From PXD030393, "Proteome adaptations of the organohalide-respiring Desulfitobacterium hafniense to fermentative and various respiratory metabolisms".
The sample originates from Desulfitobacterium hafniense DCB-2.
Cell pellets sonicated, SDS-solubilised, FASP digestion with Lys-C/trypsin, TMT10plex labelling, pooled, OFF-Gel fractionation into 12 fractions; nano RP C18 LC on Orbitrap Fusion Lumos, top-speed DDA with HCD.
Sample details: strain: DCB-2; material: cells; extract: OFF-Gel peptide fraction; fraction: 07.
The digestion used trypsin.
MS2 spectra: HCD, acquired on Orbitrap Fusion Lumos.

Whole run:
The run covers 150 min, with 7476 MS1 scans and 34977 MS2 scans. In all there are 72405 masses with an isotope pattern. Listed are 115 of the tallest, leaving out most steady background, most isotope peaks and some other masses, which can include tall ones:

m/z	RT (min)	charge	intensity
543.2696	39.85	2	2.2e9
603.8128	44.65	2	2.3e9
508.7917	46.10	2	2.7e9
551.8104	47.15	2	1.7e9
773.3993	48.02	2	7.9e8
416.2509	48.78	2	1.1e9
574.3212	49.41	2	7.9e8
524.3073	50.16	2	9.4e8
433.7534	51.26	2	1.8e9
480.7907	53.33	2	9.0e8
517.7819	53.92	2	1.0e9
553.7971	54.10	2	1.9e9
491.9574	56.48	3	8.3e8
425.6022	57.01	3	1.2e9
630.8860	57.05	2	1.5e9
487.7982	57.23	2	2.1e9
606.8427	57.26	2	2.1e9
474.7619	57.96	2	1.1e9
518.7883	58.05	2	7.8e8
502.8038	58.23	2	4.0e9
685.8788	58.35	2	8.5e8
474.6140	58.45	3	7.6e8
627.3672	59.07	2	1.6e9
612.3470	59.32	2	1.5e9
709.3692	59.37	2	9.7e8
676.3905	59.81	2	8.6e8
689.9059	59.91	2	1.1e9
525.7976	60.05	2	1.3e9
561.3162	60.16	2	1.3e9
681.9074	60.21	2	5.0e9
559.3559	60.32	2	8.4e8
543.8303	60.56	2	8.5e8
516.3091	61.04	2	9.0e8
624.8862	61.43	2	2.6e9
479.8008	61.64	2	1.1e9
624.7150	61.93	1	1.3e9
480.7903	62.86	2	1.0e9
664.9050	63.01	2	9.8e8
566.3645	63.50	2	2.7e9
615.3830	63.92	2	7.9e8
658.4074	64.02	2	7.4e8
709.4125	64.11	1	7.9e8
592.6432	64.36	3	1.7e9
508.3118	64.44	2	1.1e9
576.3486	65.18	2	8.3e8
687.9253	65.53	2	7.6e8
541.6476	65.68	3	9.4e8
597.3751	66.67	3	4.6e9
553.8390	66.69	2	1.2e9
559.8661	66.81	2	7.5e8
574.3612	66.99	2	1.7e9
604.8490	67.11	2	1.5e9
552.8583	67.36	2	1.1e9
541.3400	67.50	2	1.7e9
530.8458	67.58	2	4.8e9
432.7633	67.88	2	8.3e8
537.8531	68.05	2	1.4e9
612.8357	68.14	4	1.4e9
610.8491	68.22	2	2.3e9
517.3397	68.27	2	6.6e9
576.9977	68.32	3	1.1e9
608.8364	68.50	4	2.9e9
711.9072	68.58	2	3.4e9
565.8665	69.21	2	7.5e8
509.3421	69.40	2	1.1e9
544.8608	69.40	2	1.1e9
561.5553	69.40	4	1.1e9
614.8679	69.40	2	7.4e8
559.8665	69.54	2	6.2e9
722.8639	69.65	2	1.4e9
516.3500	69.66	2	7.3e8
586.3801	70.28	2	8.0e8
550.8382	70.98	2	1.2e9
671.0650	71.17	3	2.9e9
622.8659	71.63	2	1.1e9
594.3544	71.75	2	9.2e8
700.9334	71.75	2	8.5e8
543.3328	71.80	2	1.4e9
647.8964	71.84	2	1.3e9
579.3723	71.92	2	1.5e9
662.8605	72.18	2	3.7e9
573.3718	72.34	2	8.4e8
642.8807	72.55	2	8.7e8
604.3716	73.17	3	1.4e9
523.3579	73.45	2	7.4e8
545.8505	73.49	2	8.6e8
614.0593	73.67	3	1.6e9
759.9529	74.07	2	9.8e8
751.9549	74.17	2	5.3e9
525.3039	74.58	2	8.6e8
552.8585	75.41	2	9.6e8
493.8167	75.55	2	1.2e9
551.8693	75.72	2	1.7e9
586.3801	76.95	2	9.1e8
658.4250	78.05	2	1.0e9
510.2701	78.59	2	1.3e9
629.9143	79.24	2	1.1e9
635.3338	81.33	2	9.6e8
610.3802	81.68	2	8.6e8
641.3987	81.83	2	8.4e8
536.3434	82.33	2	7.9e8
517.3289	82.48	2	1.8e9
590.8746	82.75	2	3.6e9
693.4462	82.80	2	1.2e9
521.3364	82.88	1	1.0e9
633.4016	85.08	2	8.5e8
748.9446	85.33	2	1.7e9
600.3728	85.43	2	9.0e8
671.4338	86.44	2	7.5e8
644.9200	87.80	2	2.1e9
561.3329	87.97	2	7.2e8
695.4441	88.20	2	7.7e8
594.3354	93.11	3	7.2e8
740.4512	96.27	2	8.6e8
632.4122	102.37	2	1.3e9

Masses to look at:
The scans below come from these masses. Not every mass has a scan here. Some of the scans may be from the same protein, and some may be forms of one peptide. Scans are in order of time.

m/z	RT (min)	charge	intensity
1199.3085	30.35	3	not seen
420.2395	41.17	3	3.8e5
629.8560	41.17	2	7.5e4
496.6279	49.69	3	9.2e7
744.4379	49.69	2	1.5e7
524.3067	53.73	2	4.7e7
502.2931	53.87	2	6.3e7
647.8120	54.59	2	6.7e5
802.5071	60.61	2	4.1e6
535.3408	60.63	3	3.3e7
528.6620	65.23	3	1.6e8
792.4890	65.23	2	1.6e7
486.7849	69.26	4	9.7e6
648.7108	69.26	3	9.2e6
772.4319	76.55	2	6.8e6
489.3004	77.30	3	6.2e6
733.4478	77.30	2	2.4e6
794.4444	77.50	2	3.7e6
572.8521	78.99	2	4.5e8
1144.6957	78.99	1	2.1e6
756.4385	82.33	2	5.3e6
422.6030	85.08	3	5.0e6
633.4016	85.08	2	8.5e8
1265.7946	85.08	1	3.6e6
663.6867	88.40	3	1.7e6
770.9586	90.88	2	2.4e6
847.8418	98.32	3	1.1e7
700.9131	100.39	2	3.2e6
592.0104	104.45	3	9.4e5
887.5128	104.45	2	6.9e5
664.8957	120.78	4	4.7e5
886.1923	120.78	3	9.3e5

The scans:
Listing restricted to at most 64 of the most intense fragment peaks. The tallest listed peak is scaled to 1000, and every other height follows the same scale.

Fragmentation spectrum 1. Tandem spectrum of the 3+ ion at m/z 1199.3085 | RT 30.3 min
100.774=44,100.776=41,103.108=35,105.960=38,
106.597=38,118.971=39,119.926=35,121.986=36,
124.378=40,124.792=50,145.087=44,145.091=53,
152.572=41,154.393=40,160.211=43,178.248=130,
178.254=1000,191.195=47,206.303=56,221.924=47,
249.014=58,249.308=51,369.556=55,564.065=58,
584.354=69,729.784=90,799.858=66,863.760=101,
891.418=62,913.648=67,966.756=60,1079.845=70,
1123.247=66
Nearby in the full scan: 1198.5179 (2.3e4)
ID: no peptide assigned

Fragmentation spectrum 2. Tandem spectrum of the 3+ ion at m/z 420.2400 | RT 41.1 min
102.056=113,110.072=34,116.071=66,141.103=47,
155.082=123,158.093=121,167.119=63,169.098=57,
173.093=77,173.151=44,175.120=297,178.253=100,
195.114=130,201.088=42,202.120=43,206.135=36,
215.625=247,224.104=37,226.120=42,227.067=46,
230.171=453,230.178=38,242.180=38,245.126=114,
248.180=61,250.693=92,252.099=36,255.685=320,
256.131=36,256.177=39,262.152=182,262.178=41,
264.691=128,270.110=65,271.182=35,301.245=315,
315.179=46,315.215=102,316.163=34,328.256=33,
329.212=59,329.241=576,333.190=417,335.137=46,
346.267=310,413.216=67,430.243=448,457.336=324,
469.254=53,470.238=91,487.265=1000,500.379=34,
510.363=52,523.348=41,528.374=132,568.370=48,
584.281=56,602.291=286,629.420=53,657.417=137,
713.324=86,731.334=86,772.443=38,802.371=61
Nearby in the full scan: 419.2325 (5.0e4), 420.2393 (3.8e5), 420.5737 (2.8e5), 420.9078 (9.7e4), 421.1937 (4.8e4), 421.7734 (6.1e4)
ID: VK(tmt)AEDGPASR (very high)
From: Carbon monoxide dehydrogenase (Dhaf_2798, B8FXA3)
Fragment ions:
175.120 → y1
262.152 → y2
333.190 → y3
430.243 → y4
215.625 → y4(2+)
487.265 → y5
602.291 → y6
731.334 → y7
802.371 → y8
457.336 → b2
528.374 → b3
264.691 → b3(2+)
657.417 → b4
329.212 → b4(2+)
772.443 → b5
158.093 → y1-NH3
245.126 → y2-NH3
315.179 → y3-H2O
316.163 → y3-NH3
413.216 → y4-NH3
469.254 → y5-H2O
470.238 → y5-NH3
584.281 → y6-H2O
713.324 → y7-H2O
510.363 → b3-H2O
255.685 → b3-H2O(2+)
256.177 → b3-NH3(2+)
500.379 → a3
629.420 → a4
141.103 → internal PA-CO
155.082 → internal GP
169.098 → internal PA
173.093 → internal AE-CO
201.088 → internal AE
226.120 → internal GPA
256.131 → internal PAS
270.110 → internal DGP
102.056 → immonium E
230.171 → tag ion

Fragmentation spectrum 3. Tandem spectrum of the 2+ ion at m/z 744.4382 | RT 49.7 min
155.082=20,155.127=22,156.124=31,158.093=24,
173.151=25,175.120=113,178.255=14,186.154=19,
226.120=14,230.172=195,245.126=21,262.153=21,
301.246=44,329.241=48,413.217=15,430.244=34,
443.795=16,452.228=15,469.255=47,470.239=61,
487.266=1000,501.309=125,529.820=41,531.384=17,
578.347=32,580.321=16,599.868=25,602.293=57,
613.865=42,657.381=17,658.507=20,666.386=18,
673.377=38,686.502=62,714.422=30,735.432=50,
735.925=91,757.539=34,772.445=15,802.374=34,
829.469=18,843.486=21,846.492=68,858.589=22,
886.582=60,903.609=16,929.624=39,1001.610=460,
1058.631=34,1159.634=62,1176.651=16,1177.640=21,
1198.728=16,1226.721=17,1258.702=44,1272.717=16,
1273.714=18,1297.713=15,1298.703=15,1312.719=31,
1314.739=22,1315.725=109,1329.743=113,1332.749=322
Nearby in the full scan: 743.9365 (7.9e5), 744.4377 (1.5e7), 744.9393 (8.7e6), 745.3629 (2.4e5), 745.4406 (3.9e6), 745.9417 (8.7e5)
Relative to scan 2, the neutral mass is about 229.16 Da heavier. Recurring here: scan 2's y1, y2, y4, y5, y6 and y8. Shifted by that mass: scan 2's b2 to 686.502, b3 to 757.539, b4 to 886.582, b5 to 1001.610.
ID: (tmt)-VK(tmt)AEDGPASR (very high)
From: Carbon monoxide dehydrogenase (Dhaf_2798, B8FXA3)
Fragment ions:
175.120 → y1
262.153 → y2
430.244 → y4
487.266 → y5
602.293 → y6
802.374 → y8
1159.634 → y9
580.321 → y9(2+)
329.241 → b1
686.502 → b2
757.539 → b3
886.582 → b4
1001.610 → b5
501.309 → b5(2+)
1058.631 → b6
529.820 → b6(2+)
578.347 → b7(2+)
1226.721 → b8
613.865 → b8(2+)
657.381 → b9(2+)
158.093 → y1-NH3
245.126 → y2-NH3
413.217 → y4-NH3
469.255 → y5-H2O
470.239 → y5-NH3
301.246 → a1
658.507 → a2
858.589 → a4
1198.728 → a8
735.432 → p-H2O(2+)
735.925 → p-NH3(2+)
155.082 → internal GP
226.120 → internal GPA
673.377 → internal K(tmt)AED
230.172 → tag ion

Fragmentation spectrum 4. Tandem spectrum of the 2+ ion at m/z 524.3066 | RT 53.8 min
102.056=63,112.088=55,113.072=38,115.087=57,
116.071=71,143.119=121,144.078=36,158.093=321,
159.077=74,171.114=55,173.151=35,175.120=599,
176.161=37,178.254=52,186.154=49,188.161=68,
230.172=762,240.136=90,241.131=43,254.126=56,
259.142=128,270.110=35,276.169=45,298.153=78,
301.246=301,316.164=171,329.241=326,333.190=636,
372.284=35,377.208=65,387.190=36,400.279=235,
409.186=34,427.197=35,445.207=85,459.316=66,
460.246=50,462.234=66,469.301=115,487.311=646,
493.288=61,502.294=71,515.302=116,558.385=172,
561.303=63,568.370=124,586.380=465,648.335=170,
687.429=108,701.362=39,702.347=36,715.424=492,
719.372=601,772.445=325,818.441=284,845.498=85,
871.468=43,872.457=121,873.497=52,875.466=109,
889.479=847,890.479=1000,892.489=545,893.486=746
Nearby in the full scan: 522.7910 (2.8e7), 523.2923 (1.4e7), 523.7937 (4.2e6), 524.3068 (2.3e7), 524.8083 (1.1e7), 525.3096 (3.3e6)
ID: unknown

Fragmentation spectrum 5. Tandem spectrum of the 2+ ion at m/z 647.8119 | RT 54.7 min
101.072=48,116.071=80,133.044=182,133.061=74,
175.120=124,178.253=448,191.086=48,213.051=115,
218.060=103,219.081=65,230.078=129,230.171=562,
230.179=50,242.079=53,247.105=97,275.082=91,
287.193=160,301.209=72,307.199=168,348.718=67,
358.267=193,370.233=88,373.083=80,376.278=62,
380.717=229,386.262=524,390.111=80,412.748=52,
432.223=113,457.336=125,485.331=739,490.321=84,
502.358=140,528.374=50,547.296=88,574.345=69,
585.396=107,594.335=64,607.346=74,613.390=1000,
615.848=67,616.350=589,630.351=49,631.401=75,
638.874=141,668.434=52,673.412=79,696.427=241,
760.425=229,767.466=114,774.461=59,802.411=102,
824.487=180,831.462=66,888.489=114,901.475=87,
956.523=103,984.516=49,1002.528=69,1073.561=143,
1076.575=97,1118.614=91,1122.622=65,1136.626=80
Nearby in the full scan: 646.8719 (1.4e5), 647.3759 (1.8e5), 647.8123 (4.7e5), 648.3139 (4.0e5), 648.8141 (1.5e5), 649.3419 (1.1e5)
ID: (tmt)-GVVQM(ox)AGC(cam)NN (very high)
From: Carbon monoxide dehydrogenase (Dhaf_2798, B8FXA3)
Fragment ions:
133.061 → y1
247.105 → y2
287.193 → b1
386.262 → b2
485.331 → b3
613.390 → b4
760.425 → b5
831.462 → b6
888.489 → b7
230.078 → y2-NH3
390.111 → y3-NH3
696.427 → b5-CH4SO
767.466 → b6-CH4SO
824.487 → b7-CH4SO
984.516 → b8-CH4SO
358.267 → a2
457.336 → a3
585.396 → a4
101.072 → immonium Q
133.044 → immonium C(cam)
230.171 → tag ion

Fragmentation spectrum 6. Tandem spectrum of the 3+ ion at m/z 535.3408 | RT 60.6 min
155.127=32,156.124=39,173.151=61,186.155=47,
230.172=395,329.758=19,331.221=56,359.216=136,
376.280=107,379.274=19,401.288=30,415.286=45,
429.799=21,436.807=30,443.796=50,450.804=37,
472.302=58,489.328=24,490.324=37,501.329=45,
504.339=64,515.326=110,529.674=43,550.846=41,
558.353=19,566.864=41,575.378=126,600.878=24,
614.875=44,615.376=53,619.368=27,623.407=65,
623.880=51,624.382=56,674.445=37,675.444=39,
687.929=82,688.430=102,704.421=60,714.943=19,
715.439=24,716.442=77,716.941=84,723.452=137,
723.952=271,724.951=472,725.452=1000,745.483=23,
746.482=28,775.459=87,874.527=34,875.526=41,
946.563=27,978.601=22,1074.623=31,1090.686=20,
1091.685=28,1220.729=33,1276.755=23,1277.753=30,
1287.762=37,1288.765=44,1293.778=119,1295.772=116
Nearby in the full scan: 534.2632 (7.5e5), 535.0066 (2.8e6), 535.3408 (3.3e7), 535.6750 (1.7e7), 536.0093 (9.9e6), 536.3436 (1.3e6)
ID: (tmt)-ELK(tmt)AEAQK(tmt) (very high)
From: Carbon monoxide dehydrogenase (Dhaf_2798, B8FXA3)
Fragment ions:
376.280 → y1
504.339 → y2
575.378 → y3
704.421 → y4
775.459 → y5
566.864 → y6(2+)
623.407 → y7(2+)
359.216 → b1
472.302 → b2
415.286 → b3(2+)
450.804 → b4(2+)
515.326 → b5(2+)
550.846 → b6(2+)
614.875 → b7(2+)
558.353 → y3-NH3
331.221 → a1
230.172 → tag ion
615.376 → b7(2+) M+1

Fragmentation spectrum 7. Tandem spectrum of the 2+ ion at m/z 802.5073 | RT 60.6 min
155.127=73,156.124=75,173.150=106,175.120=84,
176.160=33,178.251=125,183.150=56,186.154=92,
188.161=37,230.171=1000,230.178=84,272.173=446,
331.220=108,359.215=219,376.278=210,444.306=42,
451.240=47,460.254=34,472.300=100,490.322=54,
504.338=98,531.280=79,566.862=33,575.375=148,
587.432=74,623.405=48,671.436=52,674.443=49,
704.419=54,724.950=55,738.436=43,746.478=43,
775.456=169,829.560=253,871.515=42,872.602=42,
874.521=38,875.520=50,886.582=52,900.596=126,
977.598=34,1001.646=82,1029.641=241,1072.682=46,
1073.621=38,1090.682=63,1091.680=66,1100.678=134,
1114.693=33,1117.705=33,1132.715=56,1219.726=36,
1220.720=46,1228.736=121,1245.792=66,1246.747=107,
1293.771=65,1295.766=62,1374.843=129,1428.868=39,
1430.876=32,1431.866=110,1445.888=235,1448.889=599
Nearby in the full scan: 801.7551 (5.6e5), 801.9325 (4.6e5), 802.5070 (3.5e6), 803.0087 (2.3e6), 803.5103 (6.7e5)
Same neutral mass as scan 6, at another charge and at about the same time. Recurring here: that scan's b2, y1, y2, y3, y4, y5, y6(2+) and y7(2+).
ID: (tmt)-ELK(tmt)AEAQK(tmt) (very high)
From: Carbon monoxide dehydrogenase (Dhaf_2798, B8FXA3)
Fragment ions:
376.278 → y1
504.338 → y2
575.375 → y3
704.419 → y4
775.456 → y5
1132.715 → y6
566.862 → y6(2+)
1245.792 → y7
623.405 → y7(2+)
359.215 → b1
472.300 → b2
829.560 → b3
900.596 → b4
1029.641 → b5
1100.678 → b6
1228.736 → b7
331.220 → a1
444.306 → a2
872.602 → a4
1001.646 → a5
1072.682 → a6
671.436 → internal LK(tmt)AE
230.171 → tag ion

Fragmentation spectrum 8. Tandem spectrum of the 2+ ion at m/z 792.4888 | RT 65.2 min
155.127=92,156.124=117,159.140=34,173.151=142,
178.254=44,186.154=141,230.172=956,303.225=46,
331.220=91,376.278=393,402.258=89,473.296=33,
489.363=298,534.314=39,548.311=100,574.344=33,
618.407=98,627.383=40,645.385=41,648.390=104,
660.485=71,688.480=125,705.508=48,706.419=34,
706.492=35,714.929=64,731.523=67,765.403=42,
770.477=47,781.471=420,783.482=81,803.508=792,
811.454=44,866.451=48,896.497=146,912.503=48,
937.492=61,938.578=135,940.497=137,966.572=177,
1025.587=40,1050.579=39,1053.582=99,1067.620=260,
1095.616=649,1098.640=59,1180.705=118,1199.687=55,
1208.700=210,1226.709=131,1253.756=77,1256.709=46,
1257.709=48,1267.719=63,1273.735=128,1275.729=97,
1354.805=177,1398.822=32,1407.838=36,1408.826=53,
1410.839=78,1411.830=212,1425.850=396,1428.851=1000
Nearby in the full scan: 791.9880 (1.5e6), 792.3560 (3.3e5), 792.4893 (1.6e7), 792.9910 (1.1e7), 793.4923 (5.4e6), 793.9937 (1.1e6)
ID: (tmt)-TK(tmt)DYEIK(tmt) (very high)
From: Carbon monoxide dehydrogenase (Dhaf_2798, B8FXA3)
Fragment ions:
376.278 → y1
489.363 → y2
618.407 → y3
781.471 → y4
896.497 → y5
1253.756 → y6
627.383 → y6(2+)
331.220 → b1
688.480 → b2
803.508 → b3
966.572 → b4
1095.616 → b5
548.311 → b5(2+)
1208.700 → b6
303.225 → a1
660.485 → a2
938.578 → a4
1067.620 → a5
1180.705 → a6
783.482 → p-H2O(2+)
765.403 → internal K(tmt)DYE
230.172 → tag ion

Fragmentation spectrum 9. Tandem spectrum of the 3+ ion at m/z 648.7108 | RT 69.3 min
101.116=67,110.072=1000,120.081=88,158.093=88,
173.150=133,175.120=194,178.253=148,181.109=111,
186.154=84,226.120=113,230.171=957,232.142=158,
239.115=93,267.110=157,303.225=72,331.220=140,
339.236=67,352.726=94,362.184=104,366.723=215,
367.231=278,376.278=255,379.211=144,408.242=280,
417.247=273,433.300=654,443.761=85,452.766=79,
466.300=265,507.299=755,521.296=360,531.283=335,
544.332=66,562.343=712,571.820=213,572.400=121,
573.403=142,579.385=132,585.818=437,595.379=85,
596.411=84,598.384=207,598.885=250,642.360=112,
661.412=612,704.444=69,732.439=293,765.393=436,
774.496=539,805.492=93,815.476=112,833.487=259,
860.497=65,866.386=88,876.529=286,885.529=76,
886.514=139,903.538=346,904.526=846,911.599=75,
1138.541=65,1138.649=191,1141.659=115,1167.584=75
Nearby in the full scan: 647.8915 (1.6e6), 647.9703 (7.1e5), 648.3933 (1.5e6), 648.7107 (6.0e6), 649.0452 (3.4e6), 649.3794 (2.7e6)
ID: (tmt)-HVLH(ox)TAHELVEGK(tmt) (moderate)
From: Carbon monoxide dehydrogenase (Dhaf_2798, B8FXA3), if the peptide is right
Fragment ions:
376.278 → y1
433.300 → y2
562.343 → y3
661.412 → y4
774.496 → y5
903.538 → y6
367.231 → b1
466.300 → b2
579.385 → b3
732.439 → b4
366.723 → b4(2+)
833.487 → b5
417.247 → b5(2+)
904.526 → b6
452.766 → b6(2+)
521.296 → b7(2+)
585.818 → b8(2+)
642.360 → b9(2+)
544.332 → y3-H2O
885.529 → y6-H2O
815.476 → b5-H2O
408.242 → b5-H2O(2+)
886.514 → b6-H2O
443.761 → b6-H2O(2+)
339.236 → a1
704.444 → a4
805.492 → a5
876.529 → a6
239.115 → internal HE-CO
267.110 → internal HE
110.072 → immonium H
230.171 → tag ion

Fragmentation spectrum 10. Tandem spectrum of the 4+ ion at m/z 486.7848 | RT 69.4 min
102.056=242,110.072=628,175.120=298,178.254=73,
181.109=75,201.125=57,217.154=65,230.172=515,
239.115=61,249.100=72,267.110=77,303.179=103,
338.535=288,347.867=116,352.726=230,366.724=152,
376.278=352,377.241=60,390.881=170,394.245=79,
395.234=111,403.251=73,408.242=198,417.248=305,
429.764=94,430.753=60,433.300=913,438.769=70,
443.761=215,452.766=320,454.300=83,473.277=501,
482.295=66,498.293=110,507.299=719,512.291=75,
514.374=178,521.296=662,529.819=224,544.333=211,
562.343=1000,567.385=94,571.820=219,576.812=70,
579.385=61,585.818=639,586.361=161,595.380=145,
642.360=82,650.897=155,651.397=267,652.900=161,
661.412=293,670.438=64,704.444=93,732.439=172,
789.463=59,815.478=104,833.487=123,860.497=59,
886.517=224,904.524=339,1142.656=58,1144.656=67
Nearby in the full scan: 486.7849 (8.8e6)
ID: (tmt)-H(ox)VLHTAHELVEGK(tmt) (moderate)
From: Carbon monoxide dehydrogenase (Dhaf_2798, B8FXA3), if the peptide is right
Fragment ions:
376.278 → y1
433.300 → y2
217.154 → y2(2+)
562.343 → y3
661.412 → y4
482.295 → b2
595.380 → b3
732.439 → b4
366.724 → b4(2+)
833.487 → b5
417.248 → b5(2+)
904.524 → b6
452.766 → b6(2+)
521.296 → b7(2+)
347.867 → b7(3+)
585.818 → b8(2+)
390.881 → b8(3+)
642.360 → b9(2+)
544.333 → y3-H2O
815.478 → b5-H2O
408.242 → b5-H2O(2+)
886.517 → b6-H2O
443.761 → b6-H2O(2+)
512.291 → b7-H2O(2+)
576.812 → b8-H2O(2+)
454.300 → a2
567.385 → a3
704.444 → a4
239.115 → internal HT
249.100 → internal HE-H2O
267.110 → internal HE
102.056 → immonium E
110.072 → immonium H
230.172 → tag ion

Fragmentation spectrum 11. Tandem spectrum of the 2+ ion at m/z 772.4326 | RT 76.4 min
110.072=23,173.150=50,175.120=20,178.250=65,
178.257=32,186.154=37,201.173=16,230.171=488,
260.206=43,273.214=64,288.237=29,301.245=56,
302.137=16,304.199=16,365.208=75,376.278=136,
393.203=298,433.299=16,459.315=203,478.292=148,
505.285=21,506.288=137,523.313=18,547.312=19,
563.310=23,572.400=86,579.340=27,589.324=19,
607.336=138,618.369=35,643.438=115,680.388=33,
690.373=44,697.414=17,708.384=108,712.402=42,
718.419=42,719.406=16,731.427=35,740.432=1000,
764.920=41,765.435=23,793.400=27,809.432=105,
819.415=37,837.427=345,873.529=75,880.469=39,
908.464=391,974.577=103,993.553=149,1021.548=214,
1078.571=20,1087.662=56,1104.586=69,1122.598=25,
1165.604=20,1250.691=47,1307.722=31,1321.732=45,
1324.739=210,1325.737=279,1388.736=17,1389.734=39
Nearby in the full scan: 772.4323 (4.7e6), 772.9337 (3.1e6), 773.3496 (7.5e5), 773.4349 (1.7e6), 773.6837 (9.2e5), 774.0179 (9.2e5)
ID: (tmt)-M(diox)ITTEAIM(ox)K(tmt) (high)
From: Carbon monoxide dehydrogenase (Dhaf_2798, B8FXA3)
Fragment ions:
376.278 → y1
523.313 → y2
393.203 → b1
506.288 → b2
607.336 → b3
708.384 → b4
837.427 → b5
908.464 → b6
1021.548 → b7
459.315 → y2-CH4SO
572.400 → y3-CH4SO
643.438 → y4-CH4SO
873.529 → y6-CH4SO
974.577 → y7-CH4SO
1087.662 → y8-CH4SO
589.324 → b3-H2O
690.373 → b4-H2O
819.415 → b5-H2O
1104.586 → b8-CH4SO
365.208 → a1
478.292 → a2
579.340 → a3
680.388 → a4
809.432 → a5
880.469 → a6
993.553 → a7
740.432 → p-CH4SO(2+)
302.137 → internal TEA
230.171 → tag ion

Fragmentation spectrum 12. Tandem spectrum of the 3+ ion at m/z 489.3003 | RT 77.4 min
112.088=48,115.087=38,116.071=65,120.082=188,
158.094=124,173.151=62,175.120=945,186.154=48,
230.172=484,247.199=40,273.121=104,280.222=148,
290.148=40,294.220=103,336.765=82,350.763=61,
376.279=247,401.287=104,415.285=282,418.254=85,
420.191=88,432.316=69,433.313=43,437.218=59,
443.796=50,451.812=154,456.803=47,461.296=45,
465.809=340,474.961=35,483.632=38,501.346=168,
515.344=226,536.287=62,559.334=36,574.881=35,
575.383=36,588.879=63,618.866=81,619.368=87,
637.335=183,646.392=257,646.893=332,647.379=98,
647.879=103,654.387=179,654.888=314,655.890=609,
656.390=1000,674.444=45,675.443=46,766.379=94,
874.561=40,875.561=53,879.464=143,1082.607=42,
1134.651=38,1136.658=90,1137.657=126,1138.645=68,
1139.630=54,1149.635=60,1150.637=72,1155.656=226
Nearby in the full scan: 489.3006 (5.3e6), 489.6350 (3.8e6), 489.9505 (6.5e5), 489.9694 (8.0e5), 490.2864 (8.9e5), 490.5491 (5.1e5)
ID: (tmt)-K(tmt)LETVFDR (very high)
From: Carbon monoxide dehydrogenase (Dhaf_2798, B8FXA3)
Fragment ions:
175.120 → y1
290.148 → y2
437.218 → y3
536.287 → y4
637.335 → y5
766.379 → y6
879.464 → y7
294.220 → b1(2+)
350.763 → b2(2+)
415.285 → b3(2+)
465.809 → b4(2+)
515.344 → b5(2+)
588.879 → b6(2+)
646.392 → b7(2+)
158.094 → y1-NH3
273.121 → y2-NH3
420.191 → y3-NH3
456.803 → b4-H2O(2+)
112.088 → immonium R-NH3
120.082 → immonium F
230.172 → tag ion
646.893 → b7(2+) M+1

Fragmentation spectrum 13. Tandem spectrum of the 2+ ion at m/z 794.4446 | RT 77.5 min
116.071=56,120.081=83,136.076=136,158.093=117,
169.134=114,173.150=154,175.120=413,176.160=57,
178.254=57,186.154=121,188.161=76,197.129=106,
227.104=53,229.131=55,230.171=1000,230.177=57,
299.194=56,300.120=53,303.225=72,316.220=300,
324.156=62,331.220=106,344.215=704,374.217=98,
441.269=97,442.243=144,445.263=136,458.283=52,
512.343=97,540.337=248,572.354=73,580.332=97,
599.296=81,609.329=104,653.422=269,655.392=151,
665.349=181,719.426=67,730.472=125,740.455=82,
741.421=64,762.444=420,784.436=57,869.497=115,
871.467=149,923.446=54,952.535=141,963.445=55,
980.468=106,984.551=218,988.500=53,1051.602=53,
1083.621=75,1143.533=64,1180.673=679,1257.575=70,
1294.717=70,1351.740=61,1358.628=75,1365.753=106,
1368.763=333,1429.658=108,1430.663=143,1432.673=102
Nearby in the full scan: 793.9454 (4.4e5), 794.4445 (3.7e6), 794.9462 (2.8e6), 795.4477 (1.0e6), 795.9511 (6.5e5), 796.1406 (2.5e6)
ID: (tmt)-NPVLSEM(ox)VVGAAR (very high)
From: Carbon monoxide dehydrogenase (Dhaf_2798, B8FXA3)
Fragment ions:
175.120 → y1
374.217 → y4
572.354 → y6
344.215 → b1
441.269 → b2
540.337 → b3
653.422 → b4
740.455 → b5
869.497 → b6
158.093 → y1-NH3
229.131 → y2-NH3
655.392 → y7-CH4SO
784.436 → y8-CH4SO
871.467 → y9-CH4SO
984.551 → y10-CH4SO
1083.621 → y11-CH4SO
1180.673 → y12-CH4SO
952.535 → b7-CH4SO
1051.602 → b8-CH4SO
316.220 → a1
512.343 → a3
762.444 → p-CH4SO(2+)
230.171 → tag ion

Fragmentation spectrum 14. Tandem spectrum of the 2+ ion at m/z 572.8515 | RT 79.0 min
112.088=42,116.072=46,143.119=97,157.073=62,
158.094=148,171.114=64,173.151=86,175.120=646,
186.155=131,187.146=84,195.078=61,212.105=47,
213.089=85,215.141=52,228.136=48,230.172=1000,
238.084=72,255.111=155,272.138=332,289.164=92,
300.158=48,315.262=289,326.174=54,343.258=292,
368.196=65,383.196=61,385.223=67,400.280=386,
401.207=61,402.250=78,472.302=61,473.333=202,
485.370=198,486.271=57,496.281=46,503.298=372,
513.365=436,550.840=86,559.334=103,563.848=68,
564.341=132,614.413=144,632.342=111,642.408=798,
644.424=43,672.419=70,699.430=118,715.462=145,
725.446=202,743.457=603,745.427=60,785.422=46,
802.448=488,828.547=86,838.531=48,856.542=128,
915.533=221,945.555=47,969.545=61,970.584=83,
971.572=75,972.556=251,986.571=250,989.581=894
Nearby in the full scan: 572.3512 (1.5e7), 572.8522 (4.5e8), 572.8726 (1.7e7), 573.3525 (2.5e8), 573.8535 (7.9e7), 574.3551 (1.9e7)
ID: (tmt)-LGIETLNR (very high)
From: Carbon monoxide dehydrogenase (Dhaf_2798, B8FXA3)
Fragment ions:
175.120 → y1
289.164 → y2
402.250 → y3
503.298 → y4
632.342 → y5
745.427 → y6
802.448 → y7
343.258 → b1
400.280 → b2
513.365 → b3
642.408 → b4
743.457 → b5
856.542 → b6
970.584 → b7
158.094 → y1-NH3
272.138 → y2-NH3
385.223 → y3-NH3
486.271 → y4-NH3
785.422 → y7-NH3
725.446 → b5-H2O
838.531 → b6-H2O
315.262 → a1
485.370 → a3
614.413 → a4
715.462 → a5
828.547 → a6
563.848 → p-H2O(2+)
564.341 → p-NH3(2+)
143.119 → internal GI-CO
171.114 → internal GI
187.146 → internal TL-CO
215.141 → internal TL
228.136 → internal LN
300.158 → internal GIE
401.207 → internal GIET
112.088 → immonium R-NH3
230.172 → tag ion

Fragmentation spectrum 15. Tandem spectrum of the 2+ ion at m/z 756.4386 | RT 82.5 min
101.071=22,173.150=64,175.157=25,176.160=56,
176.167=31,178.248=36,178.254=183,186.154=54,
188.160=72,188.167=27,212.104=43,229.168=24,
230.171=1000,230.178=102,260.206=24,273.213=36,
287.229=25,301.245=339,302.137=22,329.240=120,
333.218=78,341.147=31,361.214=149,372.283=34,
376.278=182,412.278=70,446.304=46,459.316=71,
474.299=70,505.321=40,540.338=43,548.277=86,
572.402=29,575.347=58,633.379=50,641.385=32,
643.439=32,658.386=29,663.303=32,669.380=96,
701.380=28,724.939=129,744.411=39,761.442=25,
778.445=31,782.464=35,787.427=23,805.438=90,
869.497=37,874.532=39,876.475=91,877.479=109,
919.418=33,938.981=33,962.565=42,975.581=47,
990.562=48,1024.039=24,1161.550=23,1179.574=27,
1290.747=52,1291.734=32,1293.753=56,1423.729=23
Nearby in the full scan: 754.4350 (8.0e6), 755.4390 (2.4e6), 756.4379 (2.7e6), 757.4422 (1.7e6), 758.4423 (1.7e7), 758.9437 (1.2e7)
Against scan 11, the neutral mass is about 31.99 Da lighter. Shared peaks include that scan's y1. Moved by the same mass: scan 11's b1 to 361.214, b2 to 474.299, b3 to 575.347, b5 to 805.438, b6 to 876.475.
ID: (tmt)-MITTEAIM(ox)K(tmt) (very high)
From: Carbon monoxide dehydrogenase (Dhaf_2798, B8FXA3)
Fragment ions:
376.278 → y1
361.214 → b1
474.299 → b2
575.347 → b3
805.438 → b5
876.475 → b6
459.316 → y2-CH4SO
572.402 → y3-CH4SO
643.439 → y4-CH4SO
658.386 → b4-H2O
787.427 → b5-H2O
333.218 → a1
446.304 → a2
230.171 → tag ion

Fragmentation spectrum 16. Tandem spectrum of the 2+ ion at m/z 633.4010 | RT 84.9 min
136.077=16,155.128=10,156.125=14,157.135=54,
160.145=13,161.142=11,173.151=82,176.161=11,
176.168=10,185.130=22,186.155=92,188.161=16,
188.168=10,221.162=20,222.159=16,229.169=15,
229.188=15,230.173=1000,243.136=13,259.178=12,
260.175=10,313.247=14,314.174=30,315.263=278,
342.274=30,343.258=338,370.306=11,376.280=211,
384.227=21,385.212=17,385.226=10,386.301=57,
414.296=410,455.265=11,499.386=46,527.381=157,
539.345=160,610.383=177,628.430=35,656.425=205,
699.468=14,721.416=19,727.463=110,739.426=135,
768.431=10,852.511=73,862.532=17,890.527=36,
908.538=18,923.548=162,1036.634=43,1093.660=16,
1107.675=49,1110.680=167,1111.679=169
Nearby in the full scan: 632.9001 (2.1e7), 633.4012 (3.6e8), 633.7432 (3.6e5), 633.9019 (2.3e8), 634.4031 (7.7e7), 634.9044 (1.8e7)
ID: (tmt)-IAIEAYK(tmt) (very high)
From: Carbon monoxide dehydrogenase (Dhaf_2798, B8FXA3)
Fragment ions:
376.280 → y1
539.345 → y2
610.383 → y3
739.426 → y4
852.511 → y5
923.548 → y6
343.258 → b1
414.296 → b2
527.381 → b3
656.425 → b4
727.463 → b5
890.527 → b6
721.416 → y4-H2O
315.263 → a1
386.301 → a2
499.386 → a3
628.430 → a4
699.468 → a5
862.532 → a6
157.135 → internal AI-CO
185.130 → internal AI
243.136 → internal IE
314.174 → internal AIE
385.212 → internal AIEA
136.077 → immonium Y
230.173 → tag ion

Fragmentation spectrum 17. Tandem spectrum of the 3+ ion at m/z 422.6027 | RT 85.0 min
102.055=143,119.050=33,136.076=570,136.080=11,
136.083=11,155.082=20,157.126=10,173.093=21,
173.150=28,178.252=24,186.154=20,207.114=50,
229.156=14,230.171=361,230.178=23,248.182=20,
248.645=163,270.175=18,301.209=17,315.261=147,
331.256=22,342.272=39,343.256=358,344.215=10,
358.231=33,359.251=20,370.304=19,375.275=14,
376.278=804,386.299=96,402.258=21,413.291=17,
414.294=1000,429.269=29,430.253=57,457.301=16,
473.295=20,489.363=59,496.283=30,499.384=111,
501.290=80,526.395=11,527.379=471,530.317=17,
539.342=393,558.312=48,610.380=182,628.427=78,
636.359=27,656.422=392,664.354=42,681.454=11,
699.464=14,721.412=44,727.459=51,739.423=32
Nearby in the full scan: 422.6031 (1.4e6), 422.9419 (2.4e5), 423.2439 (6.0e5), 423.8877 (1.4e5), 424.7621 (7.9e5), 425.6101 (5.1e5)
Same neutral mass as scan 16, at another charge and at about the same time. Shared peaks include that scan's b2, b3, b4, b5, y1, y2, y3 and y4.
ID: (tmt)-IAIEAYK(tmt) (very high)
From: Carbon monoxide dehydrogenase (Dhaf_2798, B8FXA3)
Fragment ions:
376.278 → y1
539.342 → y2
270.175 → y2(2+)
610.380 → y3
739.423 → y4
343.256 → b1
414.294 → b2
527.379 → b3
656.422 → b4
727.459 → b5
359.251 → y1-NH3
721.412 → y4-H2O
315.261 → a1
386.299 → a2
499.384 → a3
628.427 → a4
699.464 → a5
102.055 → immonium E
136.076 → immonium Y
230.171 → tag ion

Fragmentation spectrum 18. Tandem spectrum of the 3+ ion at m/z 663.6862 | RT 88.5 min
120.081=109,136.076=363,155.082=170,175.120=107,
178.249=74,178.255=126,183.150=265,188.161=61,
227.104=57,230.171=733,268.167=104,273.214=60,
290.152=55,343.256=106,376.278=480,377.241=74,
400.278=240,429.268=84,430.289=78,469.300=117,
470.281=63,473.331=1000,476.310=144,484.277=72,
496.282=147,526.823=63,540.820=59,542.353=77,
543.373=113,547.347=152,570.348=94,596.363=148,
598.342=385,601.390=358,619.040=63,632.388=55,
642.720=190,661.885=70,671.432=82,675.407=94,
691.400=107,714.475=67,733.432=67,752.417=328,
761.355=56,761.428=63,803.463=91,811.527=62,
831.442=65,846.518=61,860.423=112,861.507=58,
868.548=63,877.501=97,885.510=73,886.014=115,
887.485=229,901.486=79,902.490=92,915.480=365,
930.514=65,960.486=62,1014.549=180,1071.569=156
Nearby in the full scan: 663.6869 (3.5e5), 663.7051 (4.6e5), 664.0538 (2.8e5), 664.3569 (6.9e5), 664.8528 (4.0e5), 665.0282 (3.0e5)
ID: (tmt)-FVAQQPQ(deam)C(cam)GFGYK(tmt) (high)
From: Carbon monoxide dehydrogenase (Dhaf_2798, B8FXA3)
Fragment ions:
376.278 → y1
596.363 → y3
960.486 → y6
377.241 → b1
476.310 → b2
547.347 → b3
675.407 → b4
803.463 → b5
120.081 → immonium F
136.076 → immonium Y
230.171 → tag ion

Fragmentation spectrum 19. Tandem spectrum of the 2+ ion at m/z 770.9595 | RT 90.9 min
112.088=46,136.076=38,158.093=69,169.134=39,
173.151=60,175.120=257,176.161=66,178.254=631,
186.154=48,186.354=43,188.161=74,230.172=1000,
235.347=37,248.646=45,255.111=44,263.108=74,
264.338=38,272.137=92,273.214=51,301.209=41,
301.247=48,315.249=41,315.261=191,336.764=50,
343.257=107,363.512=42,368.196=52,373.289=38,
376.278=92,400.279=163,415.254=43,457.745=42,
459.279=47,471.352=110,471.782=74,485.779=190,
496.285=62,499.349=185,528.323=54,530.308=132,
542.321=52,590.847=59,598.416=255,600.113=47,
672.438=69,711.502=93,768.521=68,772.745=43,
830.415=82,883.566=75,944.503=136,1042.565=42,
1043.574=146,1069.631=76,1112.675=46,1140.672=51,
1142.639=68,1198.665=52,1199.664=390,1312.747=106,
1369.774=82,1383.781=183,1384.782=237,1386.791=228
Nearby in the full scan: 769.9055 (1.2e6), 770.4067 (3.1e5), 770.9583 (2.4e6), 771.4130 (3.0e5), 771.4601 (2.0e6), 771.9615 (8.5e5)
ID: (tmt)-IGVVLGNEGALNR (low) or (tmt)-LGVVLGNEGALNR (low)
From: TIGR01777 family protein (Dhaf_1261, B8G1A3)
Fragment ions for the leading candidate:
175.120 → y1
530.308 → y5
830.415 → y8
1042.565 → y10
1198.665 → y12
343.257 → b1
400.279 → b2
499.349 → b3
598.416 → b4
711.502 → b5
768.521 → b6
158.093 → y1-NH3
272.137 → y2-NH3
315.261 → a1
471.352 → a3
112.088 → immonium R-NH3
230.172 → tag ion

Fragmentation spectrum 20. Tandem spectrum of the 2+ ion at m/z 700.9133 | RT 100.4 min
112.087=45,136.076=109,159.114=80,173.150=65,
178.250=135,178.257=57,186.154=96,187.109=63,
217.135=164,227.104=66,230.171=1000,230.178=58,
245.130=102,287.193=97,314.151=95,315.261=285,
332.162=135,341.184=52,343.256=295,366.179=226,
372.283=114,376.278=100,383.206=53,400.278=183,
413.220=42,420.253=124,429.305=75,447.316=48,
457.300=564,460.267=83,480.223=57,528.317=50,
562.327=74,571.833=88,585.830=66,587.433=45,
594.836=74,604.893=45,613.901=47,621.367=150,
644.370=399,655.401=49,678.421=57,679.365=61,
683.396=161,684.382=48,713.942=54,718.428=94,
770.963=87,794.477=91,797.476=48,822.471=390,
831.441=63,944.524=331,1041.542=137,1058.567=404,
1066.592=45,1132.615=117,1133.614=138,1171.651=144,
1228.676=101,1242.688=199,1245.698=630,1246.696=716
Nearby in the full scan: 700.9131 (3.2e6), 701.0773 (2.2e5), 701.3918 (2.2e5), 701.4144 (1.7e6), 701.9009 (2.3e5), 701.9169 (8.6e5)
ID: (tmt)-INPERPFSVL (very high)
From: Carbon monoxide dehydrogenase (Dhaf_2798, B8FXA3)
Fragment ions:
562.327 → y5
718.428 → y6
944.524 → y8
1058.567 → y9
343.256 → b1
457.300 → b2
683.396 → b4
420.253 → b5(2+)
585.830 → b8(2+)
1041.542 → y9-NH3
822.471 → b5-NH3
460.267 → b6-NH3(2+)
1066.592 → b7-NH3
315.261 → a1
429.305 → a2
655.401 → a4
314.151 → internal PFS-H2O
332.162 → internal PFS
383.206 → internal PER
112.087 → immonium R-NH3
230.171 → tag ion

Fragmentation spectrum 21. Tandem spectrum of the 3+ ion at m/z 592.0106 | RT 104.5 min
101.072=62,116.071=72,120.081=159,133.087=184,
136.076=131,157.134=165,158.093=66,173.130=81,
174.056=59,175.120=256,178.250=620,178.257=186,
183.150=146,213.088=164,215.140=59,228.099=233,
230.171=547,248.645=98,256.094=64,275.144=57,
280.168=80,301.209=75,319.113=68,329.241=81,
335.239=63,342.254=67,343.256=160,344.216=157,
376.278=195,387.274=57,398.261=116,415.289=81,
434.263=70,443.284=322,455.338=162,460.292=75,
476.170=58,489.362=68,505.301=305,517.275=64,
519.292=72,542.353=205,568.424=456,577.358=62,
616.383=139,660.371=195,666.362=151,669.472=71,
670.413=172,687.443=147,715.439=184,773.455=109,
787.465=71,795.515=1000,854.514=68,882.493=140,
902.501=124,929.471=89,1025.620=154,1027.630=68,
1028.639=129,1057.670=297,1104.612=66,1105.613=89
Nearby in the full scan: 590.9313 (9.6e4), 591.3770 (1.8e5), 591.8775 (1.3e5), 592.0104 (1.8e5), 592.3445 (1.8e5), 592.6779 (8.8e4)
ID: (tmt)-NVVQPDILFISGSR (very high)
From: DNA binding domain protein, excisionase family (Dhaf_2009, B8FRD1)
Fragment ions:
175.120 → y1
519.292 → y5
666.362 → y6
1104.612 → y10
344.216 → b1
443.284 → b2
542.353 → b3
670.413 → b4
882.493 → b6
158.093 → y1-NH3
415.289 → a2
101.072 → immonium Q
120.081 → immonium F
230.171 → tag ion
1105.613 → y10 M+1

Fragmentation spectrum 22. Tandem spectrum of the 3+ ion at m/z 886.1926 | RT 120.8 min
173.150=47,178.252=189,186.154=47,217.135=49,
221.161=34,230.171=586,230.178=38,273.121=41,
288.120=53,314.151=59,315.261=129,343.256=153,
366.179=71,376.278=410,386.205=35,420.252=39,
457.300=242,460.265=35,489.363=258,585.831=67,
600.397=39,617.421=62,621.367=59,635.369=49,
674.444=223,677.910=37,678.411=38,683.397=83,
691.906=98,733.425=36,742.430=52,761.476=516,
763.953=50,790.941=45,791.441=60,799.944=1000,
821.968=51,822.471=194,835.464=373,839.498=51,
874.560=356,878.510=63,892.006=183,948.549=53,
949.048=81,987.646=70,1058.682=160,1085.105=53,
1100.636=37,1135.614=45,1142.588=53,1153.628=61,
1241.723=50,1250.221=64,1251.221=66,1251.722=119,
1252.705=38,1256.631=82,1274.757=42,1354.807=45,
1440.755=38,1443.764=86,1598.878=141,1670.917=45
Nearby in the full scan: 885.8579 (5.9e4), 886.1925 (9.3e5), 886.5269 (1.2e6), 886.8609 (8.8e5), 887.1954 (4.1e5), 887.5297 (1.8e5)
Against scan 20, the neutral mass is about 1255.74 Da heavier. The peaks in common include scan 20's b1, b2, b4, b5(2+) and b8(2+).
ID: (tmt)-INPERPFSVLTDAILSGQIK(tmt) (very high)
From: Carbon monoxide dehydrogenase (Dhaf_2798, B8FXA3)
Fragment ions:
376.278 → y1
489.363 → y2
617.421 → y3
674.444 → y4
761.476 → y5
874.560 → y6
987.646 → y7
1058.682 → y8
1274.757 → y10
1100.636 → y18(2+)
343.256 → b1
457.300 → b2
683.397 → b4
839.498 → b5
420.252 → b5(2+)
585.831 → b8(2+)
635.369 → b9(2+)
691.906 → b10(2+)
742.430 → b11(2+)
1598.878 → b12
799.944 → b12(2+)
835.464 → b13(2+)
892.006 → b14(2+)
948.549 → b15(2+)
600.397 → y3-NH3
822.471 → b5-NH3
460.265 → b6-NH3(2+)
1153.628 → b8-NH3
1251.722 → b9-H2O
1252.705 → b9-NH3
733.425 → b11-H2O(2+)
790.941 → b12-H2O(2+)
315.261 → a1
273.121 → internal SGQ
288.120 → internal TDA
386.205 → internal LSGQ
230.171 → tag ion
791.441 → b12-H2O(2+) M+1
949.048 → b15(2+) M+1

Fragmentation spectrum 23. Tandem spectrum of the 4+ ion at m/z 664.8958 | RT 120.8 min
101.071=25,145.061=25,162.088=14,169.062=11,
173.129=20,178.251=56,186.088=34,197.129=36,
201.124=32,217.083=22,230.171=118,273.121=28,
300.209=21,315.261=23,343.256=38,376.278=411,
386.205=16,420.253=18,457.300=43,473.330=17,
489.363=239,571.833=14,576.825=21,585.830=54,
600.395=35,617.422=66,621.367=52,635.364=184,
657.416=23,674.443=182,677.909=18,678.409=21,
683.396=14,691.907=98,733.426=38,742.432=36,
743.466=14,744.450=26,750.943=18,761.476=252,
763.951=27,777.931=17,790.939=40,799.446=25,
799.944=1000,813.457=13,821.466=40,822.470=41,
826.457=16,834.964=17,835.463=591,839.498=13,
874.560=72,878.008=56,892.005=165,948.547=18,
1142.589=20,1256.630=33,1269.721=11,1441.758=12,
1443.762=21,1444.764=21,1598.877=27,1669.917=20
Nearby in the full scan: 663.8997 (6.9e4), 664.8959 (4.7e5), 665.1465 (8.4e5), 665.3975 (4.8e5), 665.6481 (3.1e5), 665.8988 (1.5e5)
Same neutral mass as scan 22, at another charge and at about the same time. The peaks in common include scan 22's b14(2+), b15(2+), y1, y2, y3, y4, y5 and y6.
ID: (tmt)-INPERPFSVLTDAILSGQIK(tmt) (very high)
From: Carbon monoxide dehydrogenase (Dhaf_2798, B8FXA3)
Fragment ions:
376.278 → y1
489.363 → y2
617.422 → y3
674.443 → y4
761.476 → y5
874.560 → y6
343.256 → b1
457.300 → b2
683.396 → b4
839.498 → b5
420.253 → b5(2+)
585.830 → b8(2+)
1269.721 → b9
635.364 → b9(2+)
691.907 → b10(2+)
742.432 → b11(2+)
1598.877 → b12
799.944 → b12(2+)
1669.917 → b13
835.463 → b13(2+)
892.005 → b14(2+)
948.547 → b15(2+)
600.395 → y3-NH3
657.416 → y4-NH3
743.466 → y5-H2O
744.450 → y5-NH3
822.470 → b5-NH3
576.825 → b8-H2O(2+)
733.426 → b11-H2O(2+)
790.939 → b12-H2O(2+)
826.457 → b13-H2O(2+)
315.261 → a1
145.061 → internal SG
173.129 → internal LS-CO
186.088 → internal GQ
201.124 → internal LS
217.083 → internal TD
273.121 → internal SGQ
386.205 → internal LSGQ
101.071 → immonium Q
230.171 → tag ion

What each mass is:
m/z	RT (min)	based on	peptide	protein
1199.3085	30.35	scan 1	unlabelled	-
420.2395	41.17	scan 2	VK(tmt)AEDGPASR	Carbon monoxide dehydrogenase (B8FXA3)
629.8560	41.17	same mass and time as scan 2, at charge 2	VK(tmt)AEDGPASR	Carbon monoxide dehydrogenase (B8FXA3)
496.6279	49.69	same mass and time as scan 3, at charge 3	(tmt)-VK(tmt)AEDGPASR	Carbon monoxide dehydrogenase (B8FXA3)
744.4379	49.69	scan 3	(tmt)-VK(tmt)AEDGPASR	Carbon monoxide dehydrogenase (B8FXA3)
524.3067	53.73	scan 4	unlabelled	-
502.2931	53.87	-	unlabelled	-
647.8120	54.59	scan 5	(tmt)-GVVQM(ox)AGC(cam)NN	Carbon monoxide dehydrogenase (B8FXA3)
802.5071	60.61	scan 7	(tmt)-ELK(tmt)AEAQK(tmt)	Carbon monoxide dehydrogenase (B8FXA3)
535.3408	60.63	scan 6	(tmt)-ELK(tmt)AEAQK(tmt)	Carbon monoxide dehydrogenase (B8FXA3)
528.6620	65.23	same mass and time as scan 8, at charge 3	(tmt)-TK(tmt)DYEIK(tmt)	Carbon monoxide dehydrogenase (B8FXA3)
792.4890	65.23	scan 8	(tmt)-TK(tmt)DYEIK(tmt)	Carbon monoxide dehydrogenase (B8FXA3)
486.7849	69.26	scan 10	(tmt)-H(ox)VLHTAHELVEGK(tmt) (uncertain)	Carbon monoxide dehydrogenase (B8FXA3), if the peptide is right
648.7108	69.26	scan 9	(tmt)-HVLH(ox)TAHELVEGK(tmt) (uncertain)	Carbon monoxide dehydrogenase (B8FXA3), if the peptide is right
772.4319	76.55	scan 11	(tmt)-M(diox)ITTEAIM(ox)K(tmt)	Carbon monoxide dehydrogenase (B8FXA3)
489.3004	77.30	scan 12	(tmt)-K(tmt)LETVFDR	Carbon monoxide dehydrogenase (B8FXA3)
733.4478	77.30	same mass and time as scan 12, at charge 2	(tmt)-K(tmt)LETVFDR	Carbon monoxide dehydrogenase (B8FXA3)
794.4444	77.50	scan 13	(tmt)-NPVLSEM(ox)VVGAAR	Carbon monoxide dehydrogenase (B8FXA3)
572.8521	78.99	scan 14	(tmt)-LGIETLNR	Carbon monoxide dehydrogenase (B8FXA3)
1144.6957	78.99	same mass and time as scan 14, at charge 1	(tmt)-LGIETLNR	Carbon monoxide dehydrogenase (B8FXA3)
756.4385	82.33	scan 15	(tmt)-MITTEAIM(ox)K(tmt)	Carbon monoxide dehydrogenase (B8FXA3)
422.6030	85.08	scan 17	(tmt)-IAIEAYK(tmt)	Carbon monoxide dehydrogenase (B8FXA3)
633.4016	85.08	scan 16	(tmt)-IAIEAYK(tmt)	Carbon monoxide dehydrogenase (B8FXA3)
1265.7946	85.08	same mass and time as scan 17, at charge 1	(tmt)-IAIEAYK(tmt)	Carbon monoxide dehydrogenase (B8FXA3)
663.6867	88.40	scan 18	(tmt)-FVAQQPQ(deam)C(cam)GFGYK(tmt)	Carbon monoxide dehydrogenase (B8FXA3)
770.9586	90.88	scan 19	(tmt)-IGVVLGNEGALNR (I or L uncertain)	TIGR01777 family protein (B8G1A3)
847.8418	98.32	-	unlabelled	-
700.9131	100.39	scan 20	(tmt)-INPERPFSVL	Carbon monoxide dehydrogenase (B8FXA3)
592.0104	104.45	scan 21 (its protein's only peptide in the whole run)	(tmt)-NVVQPDILFISGSR	DNA binding domain protein, excisionase family (B8FRD1) (rests on one peptide)
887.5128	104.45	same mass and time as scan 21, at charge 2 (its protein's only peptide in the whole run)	(tmt)-NVVQPDILFISGSR	DNA binding domain protein, excisionase family (B8FRD1) (rests on one peptide)
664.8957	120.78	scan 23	(tmt)-INPERPFSVLTDAILSGQIK(tmt)	Carbon monoxide dehydrogenase (B8FXA3)
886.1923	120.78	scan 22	(tmt)-INPERPFSVLTDAILSGQIK(tmt)	Carbon monoxide dehydrogenase (B8FXA3)

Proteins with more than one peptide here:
- Scans 2, 3, 5, 6, 7, 8, 11, 12, 13, 14, 15, 16, 17, 18, 20, 22 and 23: 12 peptides of Carbon monoxide dehydrogenase (Dhaf_2798, B8FXA3). These scans cover residues 44-64, 78-87, 132-138, 150-157, 283-303, 370-378, 402-408 and 440-469 of its 672 residues. Scans 9 and 10 may belong here too.